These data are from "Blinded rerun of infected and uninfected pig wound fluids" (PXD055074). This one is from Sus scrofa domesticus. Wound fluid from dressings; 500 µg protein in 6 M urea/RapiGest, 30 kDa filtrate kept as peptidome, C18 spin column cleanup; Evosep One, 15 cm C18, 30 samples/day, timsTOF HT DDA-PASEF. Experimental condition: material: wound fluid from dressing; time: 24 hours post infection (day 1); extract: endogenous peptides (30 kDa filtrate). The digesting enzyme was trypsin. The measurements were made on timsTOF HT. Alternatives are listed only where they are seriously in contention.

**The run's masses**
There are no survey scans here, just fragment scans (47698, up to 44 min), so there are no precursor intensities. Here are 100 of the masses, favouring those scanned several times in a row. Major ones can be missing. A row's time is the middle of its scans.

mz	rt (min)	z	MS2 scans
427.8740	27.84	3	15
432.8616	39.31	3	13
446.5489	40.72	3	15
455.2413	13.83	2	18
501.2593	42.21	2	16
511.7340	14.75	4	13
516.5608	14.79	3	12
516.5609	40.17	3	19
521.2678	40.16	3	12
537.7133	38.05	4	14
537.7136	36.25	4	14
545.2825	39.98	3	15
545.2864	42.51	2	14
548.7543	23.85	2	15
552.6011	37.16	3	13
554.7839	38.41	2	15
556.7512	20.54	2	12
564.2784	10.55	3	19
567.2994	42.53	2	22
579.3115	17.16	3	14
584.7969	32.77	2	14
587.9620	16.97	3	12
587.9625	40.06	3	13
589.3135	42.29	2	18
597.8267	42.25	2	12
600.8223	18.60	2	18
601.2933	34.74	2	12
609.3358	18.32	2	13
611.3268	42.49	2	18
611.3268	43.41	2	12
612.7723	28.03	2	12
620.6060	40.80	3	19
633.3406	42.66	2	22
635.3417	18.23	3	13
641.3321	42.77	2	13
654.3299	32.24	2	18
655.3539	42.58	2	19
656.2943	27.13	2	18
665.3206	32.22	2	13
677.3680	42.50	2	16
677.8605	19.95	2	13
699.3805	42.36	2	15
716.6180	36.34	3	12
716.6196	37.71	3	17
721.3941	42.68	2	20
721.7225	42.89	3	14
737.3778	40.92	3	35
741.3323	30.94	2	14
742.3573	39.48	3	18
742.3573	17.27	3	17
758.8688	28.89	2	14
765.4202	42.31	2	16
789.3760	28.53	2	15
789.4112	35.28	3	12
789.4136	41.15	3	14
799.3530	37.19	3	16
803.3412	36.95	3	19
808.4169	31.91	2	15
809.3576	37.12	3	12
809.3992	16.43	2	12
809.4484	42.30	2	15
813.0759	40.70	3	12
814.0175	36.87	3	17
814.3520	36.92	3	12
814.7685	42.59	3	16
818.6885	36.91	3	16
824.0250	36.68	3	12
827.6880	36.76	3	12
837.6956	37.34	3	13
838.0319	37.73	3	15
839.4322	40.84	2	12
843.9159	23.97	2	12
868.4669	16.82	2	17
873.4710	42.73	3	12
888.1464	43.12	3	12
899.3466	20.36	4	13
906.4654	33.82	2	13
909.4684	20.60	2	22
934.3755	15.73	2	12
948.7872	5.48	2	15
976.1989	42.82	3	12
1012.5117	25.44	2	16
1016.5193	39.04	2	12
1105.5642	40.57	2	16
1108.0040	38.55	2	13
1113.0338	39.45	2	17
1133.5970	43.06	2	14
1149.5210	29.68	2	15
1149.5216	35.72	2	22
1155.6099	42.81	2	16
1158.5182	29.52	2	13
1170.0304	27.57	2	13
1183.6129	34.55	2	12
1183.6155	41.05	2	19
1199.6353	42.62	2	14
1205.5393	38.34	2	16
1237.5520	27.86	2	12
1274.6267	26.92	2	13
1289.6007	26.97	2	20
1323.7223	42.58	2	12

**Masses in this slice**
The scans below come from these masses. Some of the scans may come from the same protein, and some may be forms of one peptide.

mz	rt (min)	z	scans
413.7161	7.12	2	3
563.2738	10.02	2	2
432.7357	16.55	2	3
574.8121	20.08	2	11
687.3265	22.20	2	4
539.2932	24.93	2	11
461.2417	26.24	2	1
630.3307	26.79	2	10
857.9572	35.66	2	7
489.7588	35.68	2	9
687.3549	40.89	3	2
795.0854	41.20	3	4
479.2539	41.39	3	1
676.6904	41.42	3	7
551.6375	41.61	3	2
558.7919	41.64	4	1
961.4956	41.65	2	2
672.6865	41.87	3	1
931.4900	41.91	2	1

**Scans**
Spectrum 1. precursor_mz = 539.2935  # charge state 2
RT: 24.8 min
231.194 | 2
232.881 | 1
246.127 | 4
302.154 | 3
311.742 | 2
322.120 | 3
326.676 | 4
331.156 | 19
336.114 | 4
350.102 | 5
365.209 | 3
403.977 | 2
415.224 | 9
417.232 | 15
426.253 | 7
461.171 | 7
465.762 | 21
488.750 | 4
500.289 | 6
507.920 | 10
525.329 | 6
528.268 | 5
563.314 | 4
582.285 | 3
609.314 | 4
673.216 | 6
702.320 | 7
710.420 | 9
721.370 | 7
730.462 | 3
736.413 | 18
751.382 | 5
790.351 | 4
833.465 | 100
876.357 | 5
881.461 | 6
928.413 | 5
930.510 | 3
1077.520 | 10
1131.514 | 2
Match: FPPPNVPGPR (0.75)
Peak annotations:
231.194 | 2 (?)
232.881 | 1 (?)
246.127 | 4 (?)
302.154 | 3 (?)
311.742 | 2 (?)
322.120 | 3 (?)
326.676 | 4 (?)
331.156 | 19 (?)
336.114 | 4 (?)
350.102 | 5 (?)
365.209 | 3 (?)
403.977 | 2 (?)
415.224 | 9 (?)
417.232 | 15 (y(8)²⁺)
426.253 | 7 (y(4))
461.171 | 7 (?)
465.762 | 21 (y(9)²⁺)
488.750 | 4 (?)
500.289 | 6 (?)
507.920 | 10 (?)
525.329 | 6 (?)
528.268 | 5 (?)
563.314 | 4 (?)
582.285 | 3 (?)
609.314 | 4 (?)
673.216 | 6 (?)
702.320 | 7 (?)
710.420 | 9 (?)
721.370 | 7 (?)
730.462 | 3 (?)
736.413 | 18 (y(7))
751.382 | 5 (?)
790.351 | 4 (?)
833.465 | 100 (y(8))
876.357 | 5 (?)
881.461 | 6 (?)
928.413 | 5 (?)
930.510 | 3 (y(9))
1077.520 | 10 (?)
1131.514 | 2 (?)

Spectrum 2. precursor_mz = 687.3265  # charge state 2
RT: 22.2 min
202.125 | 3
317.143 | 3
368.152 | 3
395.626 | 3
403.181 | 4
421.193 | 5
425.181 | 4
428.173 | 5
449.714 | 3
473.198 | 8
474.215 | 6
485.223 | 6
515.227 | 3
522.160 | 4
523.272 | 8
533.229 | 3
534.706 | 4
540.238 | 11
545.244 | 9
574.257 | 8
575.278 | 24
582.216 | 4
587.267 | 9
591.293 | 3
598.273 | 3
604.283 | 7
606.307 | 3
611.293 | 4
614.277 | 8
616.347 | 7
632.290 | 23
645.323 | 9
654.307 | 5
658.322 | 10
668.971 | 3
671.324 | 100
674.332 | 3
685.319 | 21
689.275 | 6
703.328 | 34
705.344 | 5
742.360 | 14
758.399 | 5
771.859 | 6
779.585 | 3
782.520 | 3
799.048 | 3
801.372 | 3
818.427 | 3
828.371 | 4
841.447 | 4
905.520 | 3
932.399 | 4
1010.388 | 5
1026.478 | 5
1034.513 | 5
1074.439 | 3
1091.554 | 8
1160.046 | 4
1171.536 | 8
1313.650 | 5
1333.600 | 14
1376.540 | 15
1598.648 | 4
Match: SAASSEVAPPETDI (0.90)
Peak annotations:
202.125 | 3 (?)
317.143 | 3 (b(4))
368.152 | 3 (?)
395.626 | 3 (?)
403.181 | 4 (SSEV internal)
421.193 | 5 (?)
425.181 | 4 (?)
428.173 | 5 (?)
449.714 | 3 (?)
473.198 | 8 (?)
474.215 | 6 (?)
485.223 | 6 (?)
515.227 | 3 (?)
522.160 | 4 (?)
523.272 | 8 (?)
533.229 | 3 (b(6))
534.706 | 4 (?)
540.238 | 11 (?)
545.244 | 9 (?)
574.257 | 8 (?)
575.278 | 24 (?)
582.216 | 4 (?)
587.267 | 9 (?)
591.293 | 3 (?)
598.273 | 3 (?)
604.283 | 7 (?)
606.307 | 3 (?)
611.293 | 4 (?)
614.277 | 8 (b(7)-H2O)
616.347 | 7 (?)
632.290 | 23 (b(7))
645.323 | 9 (?)
654.307 | 5 (?)
658.322 | 10 (?)
668.971 | 3 (?)
671.324 | 100 (y(6))
674.332 | 3 (?)
685.319 | 21 (b(8)-H2O)
689.275 | 6 (?)
703.328 | 34 (b(8))
705.344 | 5 (?)
742.360 | 14 (y(7))
758.399 | 5 (?)
771.859 | 6 (?)
779.585 | 3 (?)
782.520 | 3 (?)
799.048 | 3 (?)
801.372 | 3 (?)
818.427 | 3 (?)
828.371 | 4 (?)
841.447 | 4 (?)
905.520 | 3 (?)
932.399 | 4 (?)
1010.388 | 5 (?)
1026.478 | 5 (b(11))
1034.513 | 5 (?)
1074.439 | 3 (?)
1091.554 | 8 (?)
1160.046 | 4 (?)
1171.536 | 8 (?)
1313.650 | 5 (?)
1333.600 | 14 (?)
1376.540 | 15 (?)
1598.648 | 4 (?)

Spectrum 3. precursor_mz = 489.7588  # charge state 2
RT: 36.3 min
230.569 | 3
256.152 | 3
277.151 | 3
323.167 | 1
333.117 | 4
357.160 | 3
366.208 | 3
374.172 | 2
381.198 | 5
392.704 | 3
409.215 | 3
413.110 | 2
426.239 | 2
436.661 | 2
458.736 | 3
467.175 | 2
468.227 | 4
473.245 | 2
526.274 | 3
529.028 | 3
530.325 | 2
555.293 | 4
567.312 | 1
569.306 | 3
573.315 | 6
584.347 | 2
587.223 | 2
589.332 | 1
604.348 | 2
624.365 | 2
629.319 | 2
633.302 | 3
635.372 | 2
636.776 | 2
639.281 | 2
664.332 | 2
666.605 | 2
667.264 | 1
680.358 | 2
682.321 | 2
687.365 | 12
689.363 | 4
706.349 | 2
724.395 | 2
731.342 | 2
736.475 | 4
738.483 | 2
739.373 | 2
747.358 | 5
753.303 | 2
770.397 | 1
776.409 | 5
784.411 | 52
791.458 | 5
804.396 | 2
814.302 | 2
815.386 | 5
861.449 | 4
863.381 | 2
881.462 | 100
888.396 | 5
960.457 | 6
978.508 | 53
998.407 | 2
Match: PPPNFPGPR (0.99)
Peak annotations:
230.569 | 3 (?)
256.152 | 3 (?)
277.151 | 3 (?)
323.167 | 1 (?)
333.117 | 4 (?)
357.160 | 3 (?)
366.208 | 3 (?)
374.172 | 2 (?)
381.198 | 5 (?)
392.704 | 3 (y(7)²⁺)
409.215 | 3 (y(4)-NH3)
413.110 | 2 (?)
426.239 | 2 (y(4))
436.661 | 2 (?)
458.736 | 3 (?)
467.175 | 2 (?)
468.227 | 4 (?)
473.245 | 2 (?)
526.274 | 3 (?)
529.028 | 3 (?)
530.325 | 2 (?)
555.293 | 4 (?)
567.312 | 1 (?)
569.306 | 3 (?)
573.315 | 6 (y(5))
584.347 | 2 (?)
587.223 | 2 (?)
589.332 | 1 (?)
604.348 | 2 (?)
624.365 | 2 (?)
629.319 | 2 (?)
633.302 | 3 (b(6)-NH3)
635.372 | 2 (?)
636.776 | 2 (?)
639.281 | 2 (?)
664.332 | 2 (?)
666.605 | 2 (?)
667.264 | 1 (?)
680.358 | 2 (?)
682.321 | 2 (?)
687.365 | 12 (y(6))
689.363 | 4 (?)
706.349 | 2 (?)
724.395 | 2 (?)
731.342 | 2 (?)
736.475 | 4 (?)
738.483 | 2 (?)
739.373 | 2 (?)
747.358 | 5 (?)
753.303 | 2 (?)
770.397 | 1 (?)
776.409 | 5 (a(8))
784.411 | 52 (y(7))
791.458 | 5 (?)
804.396 | 2 (b(8))
814.302 | 2 (?)
815.386 | 5 (?)
861.449 | 4 (?)
863.381 | 2 (?)
881.462 | 100 (y(8))
888.396 | 5 (?)
960.457 | 6 (?)
978.508 | 53 (parent)
998.407 | 2 (?)

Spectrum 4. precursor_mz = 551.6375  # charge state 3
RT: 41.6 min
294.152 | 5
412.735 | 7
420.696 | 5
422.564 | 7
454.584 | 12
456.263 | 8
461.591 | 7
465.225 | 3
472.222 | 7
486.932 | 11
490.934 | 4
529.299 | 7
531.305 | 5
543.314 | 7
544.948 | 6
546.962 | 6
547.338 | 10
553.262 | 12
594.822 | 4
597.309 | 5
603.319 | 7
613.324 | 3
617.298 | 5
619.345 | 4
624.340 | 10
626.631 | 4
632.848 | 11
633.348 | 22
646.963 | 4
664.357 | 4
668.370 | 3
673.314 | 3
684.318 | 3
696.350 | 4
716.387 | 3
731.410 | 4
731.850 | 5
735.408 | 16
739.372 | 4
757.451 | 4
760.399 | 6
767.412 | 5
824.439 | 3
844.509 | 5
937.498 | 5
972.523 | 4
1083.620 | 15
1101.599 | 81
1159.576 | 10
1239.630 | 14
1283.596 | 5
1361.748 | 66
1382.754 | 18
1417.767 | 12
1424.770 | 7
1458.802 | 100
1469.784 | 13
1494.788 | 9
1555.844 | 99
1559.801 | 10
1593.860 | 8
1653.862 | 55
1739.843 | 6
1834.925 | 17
Match: not identified

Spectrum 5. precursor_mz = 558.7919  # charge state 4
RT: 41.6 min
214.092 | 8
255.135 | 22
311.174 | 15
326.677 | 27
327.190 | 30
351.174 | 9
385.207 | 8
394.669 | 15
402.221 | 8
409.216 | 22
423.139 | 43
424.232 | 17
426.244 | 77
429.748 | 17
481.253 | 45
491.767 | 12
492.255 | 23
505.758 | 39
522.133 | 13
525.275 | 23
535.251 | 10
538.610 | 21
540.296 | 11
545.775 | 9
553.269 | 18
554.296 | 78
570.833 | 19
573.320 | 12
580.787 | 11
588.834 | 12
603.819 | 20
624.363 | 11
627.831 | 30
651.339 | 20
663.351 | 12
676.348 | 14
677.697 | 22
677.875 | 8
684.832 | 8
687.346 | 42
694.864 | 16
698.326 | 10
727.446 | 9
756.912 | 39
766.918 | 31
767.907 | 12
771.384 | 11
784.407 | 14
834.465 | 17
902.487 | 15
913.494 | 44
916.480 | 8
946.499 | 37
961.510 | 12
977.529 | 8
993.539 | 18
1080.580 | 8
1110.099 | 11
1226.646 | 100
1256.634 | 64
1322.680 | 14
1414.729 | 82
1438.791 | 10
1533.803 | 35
Compared with scan 3, the neutral mass is about 1253.64 Da heavier. Shared peaks include scan 3's y(4), y(5) and y(7).
Match: FPPPNFPGPRFPPPNFPGPR (0.99)
Peak annotations:
214.092 | 8 (?)
255.135 | 22 (?)
311.174 | 15 (?)
326.677 | 27 (?)
327.190 | 30 (?)
351.174 | 9 (?)
385.207 | 8 (?)
394.669 | 15 (?)
402.221 | 8 (?)
409.216 | 22 (y(4)-NH3)
423.139 | 43 (?)
424.232 | 17 (?)
426.244 | 77 (y(4))
429.748 | 17 (?)
481.253 | 45 (y(9)-NH3²⁺)
491.767 | 12 (?)
492.255 | 23 (?)
505.758 | 39 (?)
522.133 | 13 (?)
525.275 | 23 (?)
535.251 | 10 (?)
538.610 | 21 (?)
540.296 | 11 (?)
545.775 | 9 (b(10)-NH3²⁺)
553.269 | 18 (b(5))
554.296 | 78 (b(10)²⁺)
570.833 | 19 (?)
573.320 | 12 (y(5))
580.787 | 11 (?)
588.834 | 12 (?)
603.819 | 20 (?)
624.363 | 11 (?)
627.831 | 30 (b(11)²⁺)
651.339 | 20 (?)
663.351 | 12 (y(18)³⁺)
676.348 | 14 (b(12)²⁺)
677.697 | 22 (?)
677.875 | 8 (?)
684.832 | 8 (?)
687.346 | 42 (y(6))
694.864 | 16 (?)
698.326 | 10 (?)
727.446 | 9 (?)
756.912 | 39 (?)
766.918 | 31 (y(14)²⁺)
767.907 | 12 (?)
771.384 | 11 (?)
784.407 | 14 (y(7))
834.465 | 17 (?)
902.487 | 15 (?)
913.494 | 44 (?)
916.480 | 8 (?)
946.499 | 37 (?)
961.510 | 12 (?)
977.529 | 8 (?)
993.539 | 18 (?)
1080.580 | 8 (?)
1110.099 | 11 (?)
1226.646 | 100 (?)
1256.634 | 64 (?)
1322.680 | 14 (?)
1414.729 | 82 (?)
1438.791 | 10 (?)
1533.803 | 35 (?)

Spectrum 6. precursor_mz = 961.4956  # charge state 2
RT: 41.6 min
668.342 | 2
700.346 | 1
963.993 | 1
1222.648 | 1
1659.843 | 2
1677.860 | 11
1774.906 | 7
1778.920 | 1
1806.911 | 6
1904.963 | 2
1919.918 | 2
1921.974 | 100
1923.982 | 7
Match: FPPPNFPGPRFPPPNFP (0.90)
Peak annotations:
668.342 | 2 (y(6))
700.346 | 1 (b(6))
963.993 | 1 (?)
1222.648 | 1 (y(11))
1659.843 | 2 (b(15))
1677.860 | 11 (y(15))
1774.906 | 7 (y(16))
1778.920 | 1 (a(16))
1806.911 | 6 (b(16))
1904.963 | 2 (?)
1919.918 | 2 (?)
1921.974 | 100 (parent)
1923.982 | 7 (?)

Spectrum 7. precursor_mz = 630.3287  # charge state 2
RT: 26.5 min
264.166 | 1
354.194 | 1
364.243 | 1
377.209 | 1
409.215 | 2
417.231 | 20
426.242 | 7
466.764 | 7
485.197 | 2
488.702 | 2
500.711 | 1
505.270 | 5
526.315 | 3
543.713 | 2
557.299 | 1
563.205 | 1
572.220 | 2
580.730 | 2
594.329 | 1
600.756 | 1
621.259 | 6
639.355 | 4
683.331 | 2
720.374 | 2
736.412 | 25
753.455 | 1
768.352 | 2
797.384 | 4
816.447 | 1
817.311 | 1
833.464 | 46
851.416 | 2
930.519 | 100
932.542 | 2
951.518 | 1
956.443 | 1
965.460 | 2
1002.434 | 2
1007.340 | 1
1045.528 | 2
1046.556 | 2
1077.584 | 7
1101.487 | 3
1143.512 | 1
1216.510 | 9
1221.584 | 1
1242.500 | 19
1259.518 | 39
Match: (pyro)-QAFPPPNVPGPR (0.99)
Peak annotations:
264.166 | 1 (?)
354.194 | 1 (?)
364.243 | 1 (?)
377.209 | 1 (?)
409.215 | 2 (y(4)-NH3)
417.231 | 20 (y(8)²⁺)
426.242 | 7 (y(4))
466.764 | 7 (?)
485.197 | 2 (?)
488.702 | 2 (?)
500.711 | 1 (?)
505.270 | 5 (?)
526.315 | 3 (?)
543.713 | 2 (?)
557.299 | 1 (?)
563.205 | 1 (?)
572.220 | 2 (?)
580.730 | 2 (?)
594.329 | 1 (?)
600.756 | 1 (?)
621.259 | 6 (?)
639.355 | 4 (y(6))
683.331 | 2 (?)
720.374 | 2 (?)
736.412 | 25 (y(7))
753.455 | 1 (?)
768.352 | 2 (?)
797.384 | 4 (?)
816.447 | 1 (y(8)-NH3)
817.311 | 1 (?)
833.464 | 46 (y(8))
851.416 | 2 (?)
930.519 | 100 (y(9))
932.542 | 2 (?)
951.518 | 1 (?)
956.443 | 1 (?)
965.460 | 2 (?)
1002.434 | 2 (?)
1007.340 | 1 (?)
1045.528 | 2 (?)
1046.556 | 2 (?)
1077.584 | 7 (y(10))
1101.487 | 3 (?)
1143.512 | 1 (?)
1216.510 | 9 (?)
1221.584 | 1 (?)
1242.500 | 19 (?)
1259.518 | 39 (?)

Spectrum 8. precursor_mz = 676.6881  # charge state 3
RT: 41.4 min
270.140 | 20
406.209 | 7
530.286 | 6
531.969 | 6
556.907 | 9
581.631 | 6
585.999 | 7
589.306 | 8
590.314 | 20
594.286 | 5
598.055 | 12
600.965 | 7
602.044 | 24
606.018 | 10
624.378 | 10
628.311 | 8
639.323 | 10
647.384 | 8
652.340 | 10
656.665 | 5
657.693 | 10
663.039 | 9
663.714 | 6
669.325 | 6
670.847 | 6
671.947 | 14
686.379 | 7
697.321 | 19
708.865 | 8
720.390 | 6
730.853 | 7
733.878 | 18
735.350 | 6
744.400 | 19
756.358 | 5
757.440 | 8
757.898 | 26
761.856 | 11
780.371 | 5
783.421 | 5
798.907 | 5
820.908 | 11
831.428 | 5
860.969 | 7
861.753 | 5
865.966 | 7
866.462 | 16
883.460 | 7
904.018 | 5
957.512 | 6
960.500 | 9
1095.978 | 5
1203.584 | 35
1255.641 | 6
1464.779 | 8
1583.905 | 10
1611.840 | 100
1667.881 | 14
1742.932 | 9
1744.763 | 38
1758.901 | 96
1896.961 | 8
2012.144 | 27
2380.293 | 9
Match: FPPPNVPGPRFPPPNFPGP (0.35)
Peak annotations:
270.140 | 20 (y(3))
406.209 | 7 (PPPN internal)
530.286 | 6 (b(10)²⁺)
531.969 | 6 (?)
556.907 | 9 (?)
581.631 | 6 (?)
585.999 | 7 (?)
589.306 | 8 (?)
590.314 | 20 (?)
594.286 | 5 (?)
598.055 | 12 (?)
600.965 | 7 (?)
602.044 | 24 (?)
606.018 | 10 (?)
624.378 | 10 (?)
628.311 | 8 (y(6))
639.323 | 10 (?)
647.384 | 8 (?)
652.340 | 10 (b(6))
656.665 | 5 (?)
657.693 | 10 (?)
663.039 | 9 (?)
663.714 | 6 (?)
669.325 | 6 (?)
670.847 | 6 (?)
671.947 | 14 (?)
686.379 | 7 (?)
697.321 | 19 (?)
708.865 | 8 (?)
720.390 | 6 (?)
730.853 | 7 (?)
733.878 | 18 (?)
735.350 | 6 (?)
744.400 | 19 (?)
756.358 | 5 (?)
757.440 | 8 (?)
757.898 | 26 (?)
761.856 | 11 (?)
780.371 | 5 (?)
783.421 | 5 (?)
798.907 | 5 (?)
820.908 | 11 (?)
831.428 | 5 (?)
860.969 | 7 (?)
861.753 | 5 (?)
865.966 | 7 (?)
866.462 | 16 (?)
883.460 | 7 (?)
904.018 | 5 (?)
957.512 | 6 (?)
960.500 | 9 (?)
1095.978 | 5 (?)
1203.584 | 35 (?)
1255.641 | 6 (?)
1464.779 | 8 (?)
1583.905 | 10 (?)
1611.840 | 100 (b(15))
1667.881 | 14 (?)
1742.932 | 9 (?)
1744.763 | 38 (?)
1758.901 | 96 (b(16))
1896.961 | 8 (?)
2012.144 | 27 (?)
2380.293 | 9 (?)

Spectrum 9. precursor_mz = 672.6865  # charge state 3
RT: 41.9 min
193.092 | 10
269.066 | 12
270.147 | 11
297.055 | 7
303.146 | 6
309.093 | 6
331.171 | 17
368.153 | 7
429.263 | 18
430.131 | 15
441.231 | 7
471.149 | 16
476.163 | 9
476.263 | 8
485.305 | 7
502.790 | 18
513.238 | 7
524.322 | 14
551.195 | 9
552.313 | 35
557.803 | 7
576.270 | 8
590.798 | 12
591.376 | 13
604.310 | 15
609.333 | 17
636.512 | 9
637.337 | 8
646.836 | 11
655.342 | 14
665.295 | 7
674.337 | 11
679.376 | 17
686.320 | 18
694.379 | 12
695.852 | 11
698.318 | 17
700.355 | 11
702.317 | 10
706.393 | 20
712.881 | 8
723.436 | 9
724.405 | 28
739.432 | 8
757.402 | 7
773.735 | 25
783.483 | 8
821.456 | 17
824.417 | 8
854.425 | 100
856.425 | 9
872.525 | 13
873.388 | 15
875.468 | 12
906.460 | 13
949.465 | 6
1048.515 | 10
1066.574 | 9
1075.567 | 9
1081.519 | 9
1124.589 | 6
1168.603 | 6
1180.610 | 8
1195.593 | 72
Match: FPPPNFPGPPFPPPIFPGP (0.90)
Peak annotations:
193.092 | 10 (?)
269.066 | 12 (?)
270.147 | 11 (y(3))
297.055 | 7 (?)
303.146 | 6 (?)
309.093 | 6 (?)
331.171 | 17 (?)
368.153 | 7 (?)
429.263 | 18 (?)
430.131 | 15 (?)
441.231 | 7 (?)
471.149 | 16 (?)
476.163 | 9 (?)
476.263 | 8 (?)
485.305 | 7 (?)
502.790 | 18 (?)
513.238 | 7 (?)
524.322 | 14 (?)
551.195 | 9 (?)
552.313 | 35 (?)
557.803 | 7 (?)
576.270 | 8 (?)
590.798 | 12 (?)
591.376 | 13 (?)
604.310 | 15 (?)
609.333 | 17 (?)
636.512 | 9 (?)
637.337 | 8 (?)
646.836 | 11 (?)
655.342 | 14 (?)
665.295 | 7 (?)
674.337 | 11 (?)
679.376 | 17 (?)
686.320 | 18 (?)
694.379 | 12 (?)
695.852 | 11 (?)
698.318 | 17 (?)
700.355 | 11 (b(6))
702.317 | 10 (?)
706.393 | 20 (?)
712.881 | 8 (?)
723.436 | 9 (?)
724.405 | 28 (y(7))
739.432 | 8 (?)
757.402 | 7 (?)
773.735 | 25 (?)
783.483 | 8 (?)
821.456 | 17 (y(8))
824.417 | 8 (?)
854.425 | 100 (b(8))
856.425 | 9 (?)
872.525 | 13 (?)
873.388 | 15 (?)
875.468 | 12 (?)
906.460 | 13 (?)
949.465 | 6 (?)
1048.515 | 10 (b(10))
1066.574 | 9 (?)
1075.567 | 9 (?)
1081.519 | 9 (?)
1124.589 | 6 (?)
1168.603 | 6 (?)
1180.610 | 8 (?)
1195.593 | 72 (b(11))

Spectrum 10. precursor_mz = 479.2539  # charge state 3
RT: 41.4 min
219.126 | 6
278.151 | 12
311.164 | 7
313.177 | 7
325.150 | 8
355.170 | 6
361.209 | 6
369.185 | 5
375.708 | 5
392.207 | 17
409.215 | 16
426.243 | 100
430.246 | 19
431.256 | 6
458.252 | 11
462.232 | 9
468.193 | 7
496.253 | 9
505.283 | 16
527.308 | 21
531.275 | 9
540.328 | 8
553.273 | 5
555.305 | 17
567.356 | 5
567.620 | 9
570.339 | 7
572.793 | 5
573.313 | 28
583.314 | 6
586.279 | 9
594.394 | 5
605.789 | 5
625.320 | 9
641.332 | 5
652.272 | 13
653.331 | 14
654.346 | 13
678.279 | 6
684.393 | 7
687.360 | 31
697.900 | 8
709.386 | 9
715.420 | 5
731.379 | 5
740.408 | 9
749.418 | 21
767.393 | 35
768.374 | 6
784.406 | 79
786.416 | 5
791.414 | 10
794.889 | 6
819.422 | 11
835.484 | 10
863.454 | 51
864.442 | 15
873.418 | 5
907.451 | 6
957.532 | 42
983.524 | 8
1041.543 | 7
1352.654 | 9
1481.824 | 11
Compared with scan 3, the neutral mass is about 457.24 Da heavier. Recurring here: scan 3's y(4), y(5), y(6) and y(7).
Match: GPRFPPPNFPGPR (0.99)
Peak annotations:
219.126 | 6 (?)
278.151 | 12 (b(5)²⁺)
311.164 | 7 (?)
313.177 | 7 (?)
325.150 | 8 (?)
355.170 | 6 (?)
361.209 | 6 (?)
369.185 | 5 (?)
375.708 | 5 (?)
392.207 | 17 (?)
409.215 | 16 (y(4)-NH3)
426.243 | 100 (y(4))
430.246 | 19 (?)
431.256 | 6 (?)
458.252 | 11 (b(4))
462.232 | 9 (?)
468.193 | 7 (?)
496.253 | 9 (?)
505.283 | 16 (?)
527.308 | 21 (a(5))
531.275 | 9 (?)
540.328 | 8 (?)
553.273 | 5 (?)
555.305 | 17 (b(5))
567.356 | 5 (?)
567.620 | 9 (?)
570.339 | 7 (?)
572.793 | 5 (?)
573.313 | 28 (y(5))
583.314 | 6 (?)
586.279 | 9 (?)
594.394 | 5 (?)
605.789 | 5 (?)
625.320 | 9 (?)
641.332 | 5 (?)
652.272 | 13 (?)
653.331 | 14 (?)
654.346 | 13 (?)
678.279 | 6 (?)
684.393 | 7 (?)
687.360 | 31 (y(6))
697.900 | 8 (?)
709.386 | 9 (?)
715.420 | 5 (?)
731.379 | 5 (?)
740.408 | 9 (?)
749.418 | 21 (b(7))
767.393 | 35 (y(7)-NH3)
768.374 | 6 (?)
784.406 | 79 (y(7))
786.416 | 5 (?)
791.414 | 10 (?)
794.889 | 6 (?)
819.422 | 11 (?)
835.484 | 10 (?)
863.454 | 51 (b(8))
864.442 | 15 (y(8)-NH3)
873.418 | 5 (?)
907.451 | 6 (?)
957.532 | 42 (?)
983.524 | 8 (?)
1041.543 | 7 (?)
1352.654 | 9 (?)
1481.824 | 11 (?)

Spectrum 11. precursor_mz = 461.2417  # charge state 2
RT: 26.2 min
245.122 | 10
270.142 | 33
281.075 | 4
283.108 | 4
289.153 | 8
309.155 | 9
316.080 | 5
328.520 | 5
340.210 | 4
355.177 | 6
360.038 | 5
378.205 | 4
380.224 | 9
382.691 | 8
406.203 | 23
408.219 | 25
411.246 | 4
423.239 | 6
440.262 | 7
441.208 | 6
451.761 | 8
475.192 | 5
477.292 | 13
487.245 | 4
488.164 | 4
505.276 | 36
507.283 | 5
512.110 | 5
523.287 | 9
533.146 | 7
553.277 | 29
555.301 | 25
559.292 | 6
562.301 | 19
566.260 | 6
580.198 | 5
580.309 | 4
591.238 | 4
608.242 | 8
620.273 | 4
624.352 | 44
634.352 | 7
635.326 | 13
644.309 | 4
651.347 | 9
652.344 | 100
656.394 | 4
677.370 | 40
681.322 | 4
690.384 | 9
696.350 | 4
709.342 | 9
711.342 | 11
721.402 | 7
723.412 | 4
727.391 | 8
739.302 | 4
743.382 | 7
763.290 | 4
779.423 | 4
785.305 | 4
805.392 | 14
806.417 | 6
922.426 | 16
Match: FPPPNVPGP (0.98)
Peak annotations:
245.122 | 10 (?)
270.142 | 33 (y(3))
281.075 | 4 (?)
283.108 | 4 (?)
289.153 | 8 (?)
309.155 | 9 (PPN internal)
316.080 | 5 (?)
328.520 | 5 (?)
340.210 | 4 (?)
355.177 | 6 (?)
360.038 | 5 (?)
378.205 | 4 (?)
380.224 | 9 (?)
382.691 | 8 (?)
406.203 | 23 (?)
408.219 | 25 (?)
411.246 | 4 (?)
423.239 | 6 (?)
440.262 | 7 (?)
441.208 | 6 (?)
451.761 | 8 (?)
475.192 | 5 (?)
477.292 | 13 (?)
487.245 | 4 (?)
488.164 | 4 (?)
505.276 | 36 (PPPNV internal)
507.283 | 5 (?)
512.110 | 5 (?)
523.287 | 9 (?)
533.146 | 7 (?)
553.277 | 29 (b(5))
555.301 | 25 (?)
559.292 | 6 (?)
562.301 | 19 (PPNVPG internal)
566.260 | 6 (?)
580.198 | 5 (?)
580.309 | 4 (y(6))
591.238 | 4 (?)
608.242 | 8 (?)
620.273 | 4 (?)
624.352 | 44 (a(6))
634.352 | 7 (?)
635.326 | 13 (?)
644.309 | 4 (?)
651.347 | 9 (?)
652.344 | 100 (b(6))
656.394 | 4 (?)
677.370 | 40 (?)
681.322 | 4 (?)
690.384 | 9 (?)
696.350 | 4 (?)
709.342 | 9 (?)
711.342 | 11 (?)
721.402 | 7 (?)
723.412 | 4 (?)
727.391 | 8 (?)
739.302 | 4 (?)
743.382 | 7 (?)
763.290 | 4 (?)
779.423 | 4 (?)
785.305 | 4 (?)
805.392 | 14 (?)
806.417 | 6 (b(8))
922.426 | 16 (?)

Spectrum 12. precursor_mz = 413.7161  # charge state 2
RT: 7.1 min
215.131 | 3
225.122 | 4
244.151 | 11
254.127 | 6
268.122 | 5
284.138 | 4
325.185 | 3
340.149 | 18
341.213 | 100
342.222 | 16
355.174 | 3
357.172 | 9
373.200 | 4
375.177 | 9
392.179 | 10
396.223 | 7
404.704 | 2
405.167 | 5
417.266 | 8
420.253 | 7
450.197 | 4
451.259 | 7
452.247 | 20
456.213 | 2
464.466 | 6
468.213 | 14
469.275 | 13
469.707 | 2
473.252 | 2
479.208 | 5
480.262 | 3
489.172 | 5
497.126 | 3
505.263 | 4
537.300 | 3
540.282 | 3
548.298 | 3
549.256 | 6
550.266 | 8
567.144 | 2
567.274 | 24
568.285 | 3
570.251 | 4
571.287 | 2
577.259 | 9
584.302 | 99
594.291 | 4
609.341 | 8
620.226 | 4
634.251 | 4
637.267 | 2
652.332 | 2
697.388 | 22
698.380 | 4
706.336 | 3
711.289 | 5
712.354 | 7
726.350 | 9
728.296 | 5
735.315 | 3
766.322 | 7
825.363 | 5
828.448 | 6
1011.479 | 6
Match: ELDQPPK (0.99)
Peak annotations:
215.131 | 3 (?)
225.122 | 4 (b(2)-H2O)
244.151 | 11 (?)
254.127 | 6 (?)
268.122 | 5 (?)
284.138 | 4 (y(5)-NH3²⁺)
325.185 | 3 (?)
340.149 | 18 (b(3)-H2O)
341.213 | 100 (y(3))
342.222 | 16 (?)
355.174 | 3 (?)
357.172 | 9 (?)
373.200 | 4 (?)
375.177 | 9 (?)
392.179 | 10 (?)
396.223 | 7 (?)
404.704 | 2 (?)
405.167 | 5 (?)
417.266 | 8 (?)
420.253 | 7 (?)
450.197 | 4 (?)
451.259 | 7 (?)
452.247 | 20 (y(4)-NH3)
456.213 | 2 (?)
464.466 | 6 (?)
468.213 | 14 (b(4)-H2O)
469.275 | 13 (y(4))
469.707 | 2 (?)
473.252 | 2 (?)
479.208 | 5 (?)
480.262 | 3 (?)
489.172 | 5 (?)
497.126 | 3 (?)
505.263 | 4 (?)
537.300 | 3 (?)
540.282 | 3 (?)
548.298 | 3 (?)
549.256 | 6 (?)
550.266 | 8 (?)
567.144 | 2 (?)
567.274 | 24 (y(5)-NH3)
568.285 | 3 (?)
570.251 | 4 (?)
571.287 | 2 (?)
577.259 | 9 (?)
584.302 | 99 (y(5))
594.291 | 4 (?)
609.341 | 8 (?)
620.226 | 4 (?)
634.251 | 4 (?)
637.267 | 2 (?)
652.332 | 2 (?)
697.388 | 22 (y(6))
698.380 | 4 (?)
706.336 | 3 (?)
711.289 | 5 (?)
712.354 | 7 (?)
726.350 | 9 (?)
728.296 | 5 (?)
735.315 | 3 (?)
766.322 | 7 (?)
825.363 | 5 (?)
828.448 | 6 (?)
1011.479 | 6 (?)

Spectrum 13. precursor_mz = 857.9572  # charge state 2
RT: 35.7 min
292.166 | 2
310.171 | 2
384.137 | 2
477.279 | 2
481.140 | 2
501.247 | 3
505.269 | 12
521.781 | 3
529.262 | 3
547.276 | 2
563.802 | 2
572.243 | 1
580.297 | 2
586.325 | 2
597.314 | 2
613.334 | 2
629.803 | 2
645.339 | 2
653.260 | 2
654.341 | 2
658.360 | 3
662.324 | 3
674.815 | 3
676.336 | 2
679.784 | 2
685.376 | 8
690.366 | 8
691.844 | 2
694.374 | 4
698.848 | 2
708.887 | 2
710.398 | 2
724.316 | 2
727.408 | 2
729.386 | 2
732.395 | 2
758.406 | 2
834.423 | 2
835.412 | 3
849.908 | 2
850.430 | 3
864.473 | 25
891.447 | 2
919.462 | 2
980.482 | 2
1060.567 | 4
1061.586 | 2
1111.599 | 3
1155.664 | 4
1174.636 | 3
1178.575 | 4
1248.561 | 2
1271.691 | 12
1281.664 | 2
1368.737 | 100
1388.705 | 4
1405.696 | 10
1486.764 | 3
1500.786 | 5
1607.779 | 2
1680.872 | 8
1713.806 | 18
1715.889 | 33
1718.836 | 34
Match: QAFPPPNVPGPRFPPP (0.99)
Peak annotations:
292.166 | 2 (y(3)-H2O)
310.171 | 2 (y(3))
384.137 | 2 (?)
477.279 | 2 (?)
481.140 | 2 (?)
501.247 | 3 (?)
505.269 | 12 (?)
521.781 | 3 (?)
529.262 | 3 (?)
547.276 | 2 (?)
563.802 | 2 (?)
572.243 | 1 (?)
580.297 | 2 (?)
586.325 | 2 (?)
597.314 | 2 (?)
613.334 | 2 (?)
629.803 | 2 (?)
645.339 | 2 (?)
653.260 | 2 (?)
654.341 | 2 (?)
658.360 | 3 (?)
662.324 | 3 (?)
674.815 | 3 (?)
676.336 | 2 (?)
679.784 | 2 (?)
685.376 | 8 (?)
690.366 | 8 (?)
691.844 | 2 (?)
694.374 | 4 (b(13)-H2O²⁺)
698.848 | 2 (?)
708.887 | 2 (?)
710.398 | 2 (y(6))
724.316 | 2 (?)
727.408 | 2 (?)
729.386 | 2 (?)
732.395 | 2 (?)
758.406 | 2 (y(14)²⁺)
834.423 | 2 (b(8)-NH3)
835.412 | 3 (?)
849.908 | 2 (?)
850.430 | 3 (?)
864.473 | 25 (y(8))
891.447 | 2 (?)
919.462 | 2 (?)
980.482 | 2 (?)
1060.567 | 4 (y(10)-NH3)
1061.586 | 2 (?)
1111.599 | 3 (?)
1155.664 | 4 (?)
1174.636 | 3 (y(11))
1178.575 | 4 (?)
1248.561 | 2 (?)
1271.691 | 12 (y(12))
1281.664 | 2 (?)
1368.737 | 100 (y(13))
1388.705 | 4 (b(13)-NH3)
1405.696 | 10 (?)
1486.764 | 3 (?)
1500.786 | 5 (?)
1607.779 | 2 (?)
1680.872 | 8 (?)
1713.806 | 18 (?)
1715.889 | 33 (?)
1718.836 | 34 (?)

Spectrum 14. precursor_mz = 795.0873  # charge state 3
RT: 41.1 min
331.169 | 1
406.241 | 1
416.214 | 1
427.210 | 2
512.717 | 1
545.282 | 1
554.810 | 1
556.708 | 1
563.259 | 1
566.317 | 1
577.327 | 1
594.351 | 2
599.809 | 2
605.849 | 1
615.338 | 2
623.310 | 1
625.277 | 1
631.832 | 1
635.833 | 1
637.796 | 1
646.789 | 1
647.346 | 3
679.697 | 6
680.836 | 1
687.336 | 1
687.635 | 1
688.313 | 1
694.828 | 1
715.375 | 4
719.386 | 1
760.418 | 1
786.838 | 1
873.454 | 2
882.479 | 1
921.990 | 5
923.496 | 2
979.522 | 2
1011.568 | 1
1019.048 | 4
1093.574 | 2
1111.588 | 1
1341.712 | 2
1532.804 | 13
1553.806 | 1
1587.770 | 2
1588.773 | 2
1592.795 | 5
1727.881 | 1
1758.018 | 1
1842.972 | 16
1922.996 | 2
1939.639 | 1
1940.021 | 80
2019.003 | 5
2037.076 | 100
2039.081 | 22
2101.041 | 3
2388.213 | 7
Against scan 13, the neutral mass is about 668.34 Da heavier. Moved by the same mass: scan 13's y(8) to 1532.804 (y(14) here), y(11) to 1842.972 (y(17) here), y(12) to 1940.021 (y(18) here), y(13) to 2037.076 (y(19) here).
Match: QAFPPPNVPGPRFPPPNFPGPR (0.90)
Peak annotations:
331.169 | 1 (?)
406.241 | 1 (?)
416.214 | 1 (?)
427.210 | 2 (?)
512.717 | 1 (?)
545.282 | 1 (?)
554.810 | 1 (?)
556.708 | 1 (?)
563.259 | 1 (?)
566.317 | 1 (?)
577.327 | 1 (?)
594.351 | 2 (?)
599.809 | 2 (?)
605.849 | 1 (?)
615.338 | 2 (?)
623.310 | 1 (?)
625.277 | 1 (?)
631.832 | 1 (?)
635.833 | 1 (?)
637.796 | 1 (?)
646.789 | 1 (?)
647.346 | 3 (?)
679.697 | 6 (y(19)³⁺)
680.836 | 1 (?)
687.336 | 1 (?)
687.635 | 1 (?)
688.313 | 1 (?)
694.828 | 1 (?)
715.375 | 4 (?)
719.386 | 1 (?)
760.418 | 1 (?)
786.838 | 1 (?)
873.454 | 2 (y(16)²⁺)
882.479 | 1 (?)
921.990 | 5 (y(17)²⁺)
923.496 | 2 (?)
979.522 | 2 (?)
1011.568 | 1 (?)
1019.048 | 4 (y(19)²⁺)
1093.574 | 2 (?)
1111.588 | 1 (?)
1341.712 | 2 (?)
1532.804 | 13 (y(14))
1553.806 | 1 (?)
1587.770 | 2 (?)
1588.773 | 2 (?)
1592.795 | 5 (?)
1727.881 | 1 (?)
1758.018 | 1 (?)
1842.972 | 16 (y(17))
1922.996 | 2 (y(18)-NH3)
1939.639 | 1 (?)
1940.021 | 80 (y(18))
2019.003 | 5 (?)
2037.076 | 100 (y(19))
2039.081 | 22 (?)
2101.041 | 3 (?)
2388.213 | 7 (?)

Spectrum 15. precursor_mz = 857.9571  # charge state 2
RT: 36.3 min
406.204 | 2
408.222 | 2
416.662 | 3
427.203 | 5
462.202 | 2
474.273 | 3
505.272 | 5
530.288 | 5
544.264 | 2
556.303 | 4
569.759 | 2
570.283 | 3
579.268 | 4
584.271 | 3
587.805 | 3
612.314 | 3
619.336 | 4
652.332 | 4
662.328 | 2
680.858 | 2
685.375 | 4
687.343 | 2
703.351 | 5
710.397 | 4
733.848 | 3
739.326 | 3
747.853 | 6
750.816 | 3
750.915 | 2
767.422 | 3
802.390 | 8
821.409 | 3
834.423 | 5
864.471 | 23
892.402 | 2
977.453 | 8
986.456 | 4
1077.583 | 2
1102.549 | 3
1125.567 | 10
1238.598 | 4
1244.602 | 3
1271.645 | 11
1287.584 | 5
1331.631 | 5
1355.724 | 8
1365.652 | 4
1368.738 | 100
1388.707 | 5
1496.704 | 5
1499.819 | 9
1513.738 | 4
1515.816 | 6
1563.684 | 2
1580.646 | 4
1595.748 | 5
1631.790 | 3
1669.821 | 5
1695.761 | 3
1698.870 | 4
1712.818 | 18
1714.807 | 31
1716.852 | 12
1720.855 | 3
The same precursor as scan 13. The peaks in common include that scan's y(6), y(8) and y(13).
Match: QAFPPPNVPGPRFPPP (0.90)
Peak annotations:
406.204 | 2 (?)
408.222 | 2 (PPNV internal)
416.662 | 3 (?)
427.203 | 5 (?)
462.202 | 2 (?)
474.273 | 3 (?)
505.272 | 5 (PPPNV internal)
530.288 | 5 (?)
544.264 | 2 (?)
556.303 | 4 (?)
569.759 | 2 (?)
570.283 | 3 (?)
579.268 | 4 (?)
584.271 | 3 (?)
587.805 | 3 (?)
612.314 | 3 (?)
619.336 | 4 (?)
652.332 | 4 (?)
662.328 | 2 (?)
680.858 | 2 (?)
685.375 | 4 (?)
687.343 | 2 (?)
703.351 | 5 (?)
710.397 | 4 (y(6))
733.848 | 3 (?)
739.326 | 3 (?)
747.853 | 6 (?)
750.816 | 3 (?)
750.915 | 2 (?)
767.422 | 3 (y(7))
802.390 | 8 (?)
821.409 | 3 (?)
834.423 | 5 (?)
864.471 | 23 (y(8))
892.402 | 2 (?)
977.453 | 8 (?)
986.456 | 4 (?)
1077.583 | 2 (y(10))
1102.549 | 3 (?)
1125.567 | 10 (?)
1238.598 | 4 (?)
1244.602 | 3 (?)
1271.645 | 11 (?)
1287.584 | 5 (?)
1331.631 | 5 (?)
1355.724 | 8 (?)
1365.652 | 4 (?)
1368.738 | 100 (y(13))
1388.707 | 5 (b(13)-NH3)
1496.704 | 5 (?)
1499.819 | 9 (?)
1513.738 | 4 (?)
1515.816 | 6 (y(14))
1563.684 | 2 (?)
1580.646 | 4 (?)
1595.748 | 5 (?)
1631.790 | 3 (?)
1669.821 | 5 (?)
1695.761 | 3 (?)
1698.870 | 4 (?)
1712.818 | 18 (?)
1714.807 | 31 (?)
1716.852 | 12 (?)
1720.855 | 3 (?)

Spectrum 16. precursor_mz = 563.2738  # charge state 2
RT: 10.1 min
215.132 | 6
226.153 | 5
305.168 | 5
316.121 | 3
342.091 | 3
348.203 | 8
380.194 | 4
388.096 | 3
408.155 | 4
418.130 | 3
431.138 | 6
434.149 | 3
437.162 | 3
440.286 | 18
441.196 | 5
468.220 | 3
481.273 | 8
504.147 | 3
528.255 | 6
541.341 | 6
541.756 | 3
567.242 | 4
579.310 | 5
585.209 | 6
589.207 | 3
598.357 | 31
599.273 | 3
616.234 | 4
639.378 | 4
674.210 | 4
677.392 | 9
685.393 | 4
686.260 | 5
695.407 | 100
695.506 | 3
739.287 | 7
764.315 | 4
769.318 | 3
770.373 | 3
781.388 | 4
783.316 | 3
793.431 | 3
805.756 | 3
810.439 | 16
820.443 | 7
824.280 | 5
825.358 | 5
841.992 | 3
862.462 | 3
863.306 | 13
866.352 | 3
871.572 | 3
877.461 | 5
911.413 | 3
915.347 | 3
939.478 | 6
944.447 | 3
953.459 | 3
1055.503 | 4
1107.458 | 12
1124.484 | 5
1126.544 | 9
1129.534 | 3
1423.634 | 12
Match: ADEDPGTPKPV (0.99)
Peak annotations:
215.132 | 6 (?)
226.153 | 5 (PK internal)
305.168 | 5 (?)
316.121 | 3 (?)
342.091 | 3 (?)
348.203 | 8 (y(7)²⁺)
380.194 | 4 (?)
388.096 | 3 (?)
408.155 | 4 (?)
418.130 | 3 (?)
431.138 | 6 (b(4))
434.149 | 3 (?)
437.162 | 3 (?)
440.286 | 18 (y(4))
441.196 | 5 (?)
468.220 | 3 (?)
481.273 | 8 (PGTPK internal)
504.147 | 3 (?)
528.255 | 6 (?)
541.341 | 6 (y(5))
541.756 | 3 (?)
567.242 | 4 (?)
579.310 | 5 (?)
585.209 | 6 (b(6))
589.207 | 3 (?)
598.357 | 31 (y(6))
599.273 | 3 (?)
616.234 | 4 (?)
639.378 | 4 (?)
674.210 | 4 (?)
677.392 | 9 (y(7)-H2O)
685.393 | 4 (?)
686.260 | 5 (b(7))
695.407 | 100 (y(7))
695.506 | 3 (?)
739.287 | 7 (?)
764.315 | 4 (?)
769.318 | 3 (?)
770.373 | 3 (?)
781.388 | 4 (?)
783.316 | 3 (b(8))
793.431 | 3 (?)
805.756 | 3 (?)
810.439 | 16 (y(8))
820.443 | 7 (?)
824.280 | 5 (?)
825.358 | 5 (?)
841.992 | 3 (?)
862.462 | 3 (?)
863.306 | 13 (?)
866.352 | 3 (?)
871.572 | 3 (?)
877.461 | 5 (?)
911.413 | 3 (b(9))
915.347 | 3 (?)
939.478 | 6 (y(9))
944.447 | 3 (?)
953.459 | 3 (?)
1055.503 | 4 (?)
1107.458 | 12 (?)
1124.484 | 5 (?)
1126.544 | 9 (?)
1129.534 | 3 (?)
1423.634 | 12 (?)

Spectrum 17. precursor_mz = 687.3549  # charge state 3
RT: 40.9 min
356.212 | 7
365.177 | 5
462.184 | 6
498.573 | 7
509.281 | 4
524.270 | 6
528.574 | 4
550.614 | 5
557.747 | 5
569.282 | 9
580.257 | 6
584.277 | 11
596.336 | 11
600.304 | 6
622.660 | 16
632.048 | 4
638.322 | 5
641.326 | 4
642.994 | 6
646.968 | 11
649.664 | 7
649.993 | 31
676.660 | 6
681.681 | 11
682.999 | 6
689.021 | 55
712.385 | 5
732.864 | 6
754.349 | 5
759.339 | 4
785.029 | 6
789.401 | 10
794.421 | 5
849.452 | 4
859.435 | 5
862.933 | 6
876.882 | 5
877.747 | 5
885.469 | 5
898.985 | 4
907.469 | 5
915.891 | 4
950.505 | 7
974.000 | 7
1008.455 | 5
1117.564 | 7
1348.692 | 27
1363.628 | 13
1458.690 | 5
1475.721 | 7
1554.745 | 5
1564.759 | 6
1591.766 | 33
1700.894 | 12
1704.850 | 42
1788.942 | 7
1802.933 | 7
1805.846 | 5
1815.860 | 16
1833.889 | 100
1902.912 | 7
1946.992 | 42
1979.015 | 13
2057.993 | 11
Match: LLELDQPPKADEDPGTPKP (0.30)
Peak annotations:
356.212 | 7 (b(3))
365.177 | 5 (?)
462.184 | 6 (?)
498.573 | 7 (?)
509.281 | 4 (b(9)-NH3²⁺)
524.270 | 6 (?)
528.574 | 4 (?)
550.614 | 5 (?)
557.747 | 5 (?)
569.282 | 9 (y(11)-NH3²⁺)
580.257 | 6 (?)
584.277 | 11 (?)
596.336 | 11 (y(6))
600.304 | 6 (?)
622.660 | 16 (?)
632.048 | 4 (?)
638.322 | 5 (?)
641.326 | 4 (?)
642.994 | 6 (?)
646.968 | 11 (?)
649.664 | 7 (y(18)³⁺)
649.993 | 31 (?)
676.660 | 6 (?)
681.681 | 11 (parent-NH3³⁺)
682.999 | 6 (?)
689.021 | 55 (?)
712.385 | 5 (b(6))
732.864 | 6 (b(13)²⁺)
754.349 | 5 (?)
759.339 | 4 (?)
785.029 | 6 (?)
789.401 | 10 (?)
794.421 | 5 (?)
849.452 | 4 (?)
859.435 | 5 (?)
862.933 | 6 (?)
876.882 | 5 (?)
877.747 | 5 (?)
885.469 | 5 (?)
898.985 | 4 (?)
907.469 | 5 (?)
915.891 | 4 (?)
950.505 | 7 (?)
974.000 | 7 (y(18)²⁺)
1008.455 | 5 (y(10)-H2O)
1117.564 | 7 (?)
1348.692 | 27 (y(13))
1363.628 | 13 (?)
1458.690 | 5 (?)
1475.721 | 7 (?)
1554.745 | 5 (?)
1564.759 | 6 (?)
1591.766 | 33 (y(15))
1700.894 | 12 (?)
1704.850 | 42 (y(16))
1788.942 | 7 (?)
1802.933 | 7 (?)
1805.846 | 5 (?)
1815.860 | 16 (y(17)-H2O)
1833.889 | 100 (y(17))
1902.912 | 7 (?)
1946.992 | 42 (y(18))
1979.015 | 13 (?)
2057.993 | 11 (?)

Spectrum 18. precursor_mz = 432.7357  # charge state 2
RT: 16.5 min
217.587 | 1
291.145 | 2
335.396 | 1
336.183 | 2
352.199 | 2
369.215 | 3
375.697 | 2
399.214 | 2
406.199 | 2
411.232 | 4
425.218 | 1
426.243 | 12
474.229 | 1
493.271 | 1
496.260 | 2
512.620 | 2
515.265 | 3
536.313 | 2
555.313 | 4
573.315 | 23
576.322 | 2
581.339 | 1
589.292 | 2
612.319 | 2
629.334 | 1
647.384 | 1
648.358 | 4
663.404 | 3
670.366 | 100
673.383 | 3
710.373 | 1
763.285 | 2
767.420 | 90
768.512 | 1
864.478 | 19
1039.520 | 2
Match: PPPFGPPR (0.99)
Peak annotations:
217.587 | 1 (?)
291.145 | 2 (?)
335.396 | 1 (?)
336.183 | 2 (?)
352.199 | 2 (y(3)-NH3)
369.215 | 3 (?)
375.697 | 2 (y(7)-NH3²⁺)
399.214 | 2 (?)
406.199 | 2 (?)
411.232 | 4 (?)
425.218 | 1 (?)
426.243 | 12 (y(4))
474.229 | 1 (?)
493.271 | 1 (?)
496.260 | 2 (b(5))
512.620 | 2 (?)
515.265 | 3 (?)
536.313 | 2 (?)
555.313 | 4 (?)
573.315 | 23 (y(5))
576.322 | 2 (?)
581.339 | 1 (?)
589.292 | 2 (?)
612.319 | 2 (?)
629.334 | 1 (?)
647.384 | 1 (?)
648.358 | 4 (?)
663.404 | 3 (?)
670.366 | 100 (y(6))
673.383 | 3 (?)
710.373 | 1 (?)
763.285 | 2 (?)
767.420 | 90 (y(7))
768.512 | 1 (?)
864.478 | 19 (parent)
1039.520 | 2 (?)

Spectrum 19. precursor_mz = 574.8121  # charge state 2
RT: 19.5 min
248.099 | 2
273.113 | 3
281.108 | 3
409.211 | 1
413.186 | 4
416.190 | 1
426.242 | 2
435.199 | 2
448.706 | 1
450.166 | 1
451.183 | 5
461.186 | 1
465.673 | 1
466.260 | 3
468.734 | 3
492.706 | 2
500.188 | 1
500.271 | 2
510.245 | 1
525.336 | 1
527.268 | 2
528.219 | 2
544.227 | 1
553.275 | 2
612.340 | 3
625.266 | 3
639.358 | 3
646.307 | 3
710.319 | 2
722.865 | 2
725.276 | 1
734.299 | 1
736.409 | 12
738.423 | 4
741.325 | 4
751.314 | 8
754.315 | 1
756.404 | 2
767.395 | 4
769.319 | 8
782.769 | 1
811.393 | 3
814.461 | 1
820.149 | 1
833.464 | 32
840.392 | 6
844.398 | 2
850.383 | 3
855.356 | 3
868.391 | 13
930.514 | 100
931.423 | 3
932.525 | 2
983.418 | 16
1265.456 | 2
Relative to scan 7, the neutral mass is about 111.03 Da lighter. The peaks in common include that scan's y(4), y(6), y(7), y(8) and y(9).
Match: AFPPPNVPGPR (0.99)
Peak annotations:
248.099 | 2 (?)
273.113 | 3 (?)
281.108 | 3 (?)
409.211 | 1 (?)
413.186 | 4 (?)
416.190 | 1 (?)
426.242 | 2 (y(4))
435.199 | 2 (?)
448.706 | 1 (?)
450.166 | 1 (?)
451.183 | 5 (?)
461.186 | 1 (?)
465.673 | 1 (?)
466.260 | 3 (?)
468.734 | 3 (?)
492.706 | 2 (?)
500.188 | 1 (?)
500.271 | 2 (?)
510.245 | 1 (?)
525.336 | 1 (?)
527.268 | 2 (?)
528.219 | 2 (?)
544.227 | 1 (?)
553.275 | 2 (?)
612.340 | 3 (?)
625.266 | 3 (?)
639.358 | 3 (y(6))
646.307 | 3 (?)
710.319 | 2 (?)
722.865 | 2 (?)
725.276 | 1 (?)
734.299 | 1 (?)
736.409 | 12 (y(7))
738.423 | 4 (?)
741.325 | 4 (?)
751.314 | 8 (?)
754.315 | 1 (?)
756.404 | 2 (?)
767.395 | 4 (?)
769.319 | 8 (?)
782.769 | 1 (?)
811.393 | 3 (?)
814.461 | 1 (?)
820.149 | 1 (?)
833.464 | 32 (y(8))
840.392 | 6 (?)
844.398 | 2 (?)
850.383 | 3 (?)
855.356 | 3 (?)
868.391 | 13 (?)
930.514 | 100 (y(9))
931.423 | 3 (?)
932.525 | 2 (?)
983.418 | 16 (?)
1265.456 | 2 (?)

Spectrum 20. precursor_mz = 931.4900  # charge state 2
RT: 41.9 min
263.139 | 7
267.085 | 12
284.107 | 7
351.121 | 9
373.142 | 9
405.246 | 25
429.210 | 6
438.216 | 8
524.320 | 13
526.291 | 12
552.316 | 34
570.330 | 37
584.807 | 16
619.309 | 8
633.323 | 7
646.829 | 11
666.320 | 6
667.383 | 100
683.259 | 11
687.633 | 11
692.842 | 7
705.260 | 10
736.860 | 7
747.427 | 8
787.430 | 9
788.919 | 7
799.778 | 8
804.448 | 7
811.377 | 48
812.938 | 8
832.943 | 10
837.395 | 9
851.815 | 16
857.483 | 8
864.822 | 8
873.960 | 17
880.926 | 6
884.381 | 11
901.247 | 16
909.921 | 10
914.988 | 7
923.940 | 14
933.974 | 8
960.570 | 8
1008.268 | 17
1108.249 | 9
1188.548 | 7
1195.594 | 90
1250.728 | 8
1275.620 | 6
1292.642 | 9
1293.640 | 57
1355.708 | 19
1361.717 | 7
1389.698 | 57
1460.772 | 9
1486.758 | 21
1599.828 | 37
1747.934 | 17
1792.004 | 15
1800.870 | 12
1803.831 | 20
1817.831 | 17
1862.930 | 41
Compared with scan 9, the neutral mass is about 154.07 Da lighter. The peaks in common include scan 9's b(11). Moved by the same mass: that scan's y(7) to 570.330 (y(5) here), y(8) to 667.383 (y(6) here).
Match: FPPPNFPGPPFPPPIFP (0.75)
Peak annotations:
263.139 | 7 (y(2))
267.085 | 12 (?)
284.107 | 7 (?)
351.121 | 9 (?)
373.142 | 9 (?)
405.246 | 25 (?)
429.210 | 6 (?)
438.216 | 8 (?)
524.320 | 13 (?)
526.291 | 12 (?)
552.316 | 34 (PPPIF internal)
570.330 | 37 (y(5))
584.807 | 16 (?)
619.309 | 8 (?)
633.323 | 7 (?)
646.829 | 11 (?)
666.320 | 6 (?)
667.383 | 100 (y(6))
683.259 | 11 (?)
687.633 | 11 (?)
692.842 | 7 (?)
705.260 | 10 (?)
736.860 | 7 (?)
747.427 | 8 (?)
787.430 | 9 (?)
788.919 | 7 (?)
799.778 | 8 (?)
804.448 | 7 (?)
811.377 | 48 (?)
812.938 | 8 (?)
832.943 | 10 (?)
837.395 | 9 (b(8)-NH3)
851.815 | 16 (?)
857.483 | 8 (?)
864.822 | 8 (?)
873.960 | 17 (?)
880.926 | 6 (?)
884.381 | 11 (?)
901.247 | 16 (?)
909.921 | 10 (?)
914.988 | 7 (?)
923.940 | 14 (?)
933.974 | 8 (?)
960.570 | 8 (?)
1008.268 | 17 (?)
1108.249 | 9 (?)
1188.548 | 7 (?)
1195.594 | 90 (b(11))
1250.728 | 8 (?)
1275.620 | 6 (b(12)-NH3)
1292.642 | 9 (b(12))
1293.640 | 57 (?)
1355.708 | 19 (?)
1361.717 | 7 (?)
1389.698 | 57 (b(13))
1460.772 | 9 (?)
1486.758 | 21 (b(14))
1599.828 | 37 (b(15))
1747.934 | 17 (?)
1792.004 | 15 (?)
1800.870 | 12 (?)
1803.831 | 20 (?)
1817.831 | 17 (?)
1862.930 | 41 (?)

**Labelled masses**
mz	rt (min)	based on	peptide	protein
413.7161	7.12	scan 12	ELDQPPK	Prophenin and tritrpticin precursor (P51524) (or a close relative)
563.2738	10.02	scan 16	ADEDPGTPKPV	Prophenin and tritrpticin precursor (P51524) (or a close relative)
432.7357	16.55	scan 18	PPPFGPPR	Prophenin and tritrpticin precursor (P51524)
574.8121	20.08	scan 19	AFPPPNVPGPR	Prophenin and tritrpticin precursor (P51524)
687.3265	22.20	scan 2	SAASSEVAPPETDI	15 kDa protein B-like (A0A8D1TIM7)
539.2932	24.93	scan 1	FPPPNVPGPR (uncertain)	Prophenin and tritrpticin precursor (P51524), if the peptide is right
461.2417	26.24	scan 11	FPPPNVPGP	Prophenin and tritrpticin precursor (P51524)
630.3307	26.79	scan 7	(pyro)-QAFPPPNVPGPR	Prophenin and tritrpticin precursor (P51524)
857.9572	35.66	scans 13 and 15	QAFPPPNVPGPRFPPP	Prophenin and tritrpticin precursor (P51524)
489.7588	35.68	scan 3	PPPNFPGPR	Prophenin and tritrpticin precursor (P51524)
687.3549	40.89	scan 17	LLELDQPPKADEDPGTPKP (only a guess)	Prophenin and tritrpticin precursor (P51524) (or a close relative), if the peptide is right
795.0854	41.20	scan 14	QAFPPPNVPGPRFPPPNFPGPR	Prophenin and tritrpticin precursor (P51524)
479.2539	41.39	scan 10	GPRFPPPNFPGPR	Prophenin and tritrpticin precursor (P51524)
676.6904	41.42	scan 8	FPPPNVPGPRFPPPNFPGP (only a guess)	Prophenin and tritrpticin precursor (P51524), if the peptide is right
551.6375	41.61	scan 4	unknown	-
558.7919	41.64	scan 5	FPPPNFPGPRFPPPNFPGPR	Prophenin and tritrpticin precursor (P51524)
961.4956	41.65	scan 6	FPPPNFPGPRFPPPNFP	Prophenin and tritrpticin precursor (P51524)
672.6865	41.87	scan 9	FPPPNFPGPPFPPPIFPGP	Prophenin and tritrpticin precursor (P51524)
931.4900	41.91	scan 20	FPPPNFPGPPFPPPIFP (uncertain)	Prophenin and tritrpticin precursor (P51524), if the peptide is right

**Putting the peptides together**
- Scans 3, 5, 6, 7, 9, 10, 11, 12, 13, 14, 15, 16, 18 and 19: 13 peptides of Prophenin and tritrpticin precursor (P51524). These scans cover residues 43-60, 130-161, 172-190 and 200-207 of its 212 residues. 2 of the peptides could also come from a close relative. Scans 1, 8, 17 and 20 may belong here too.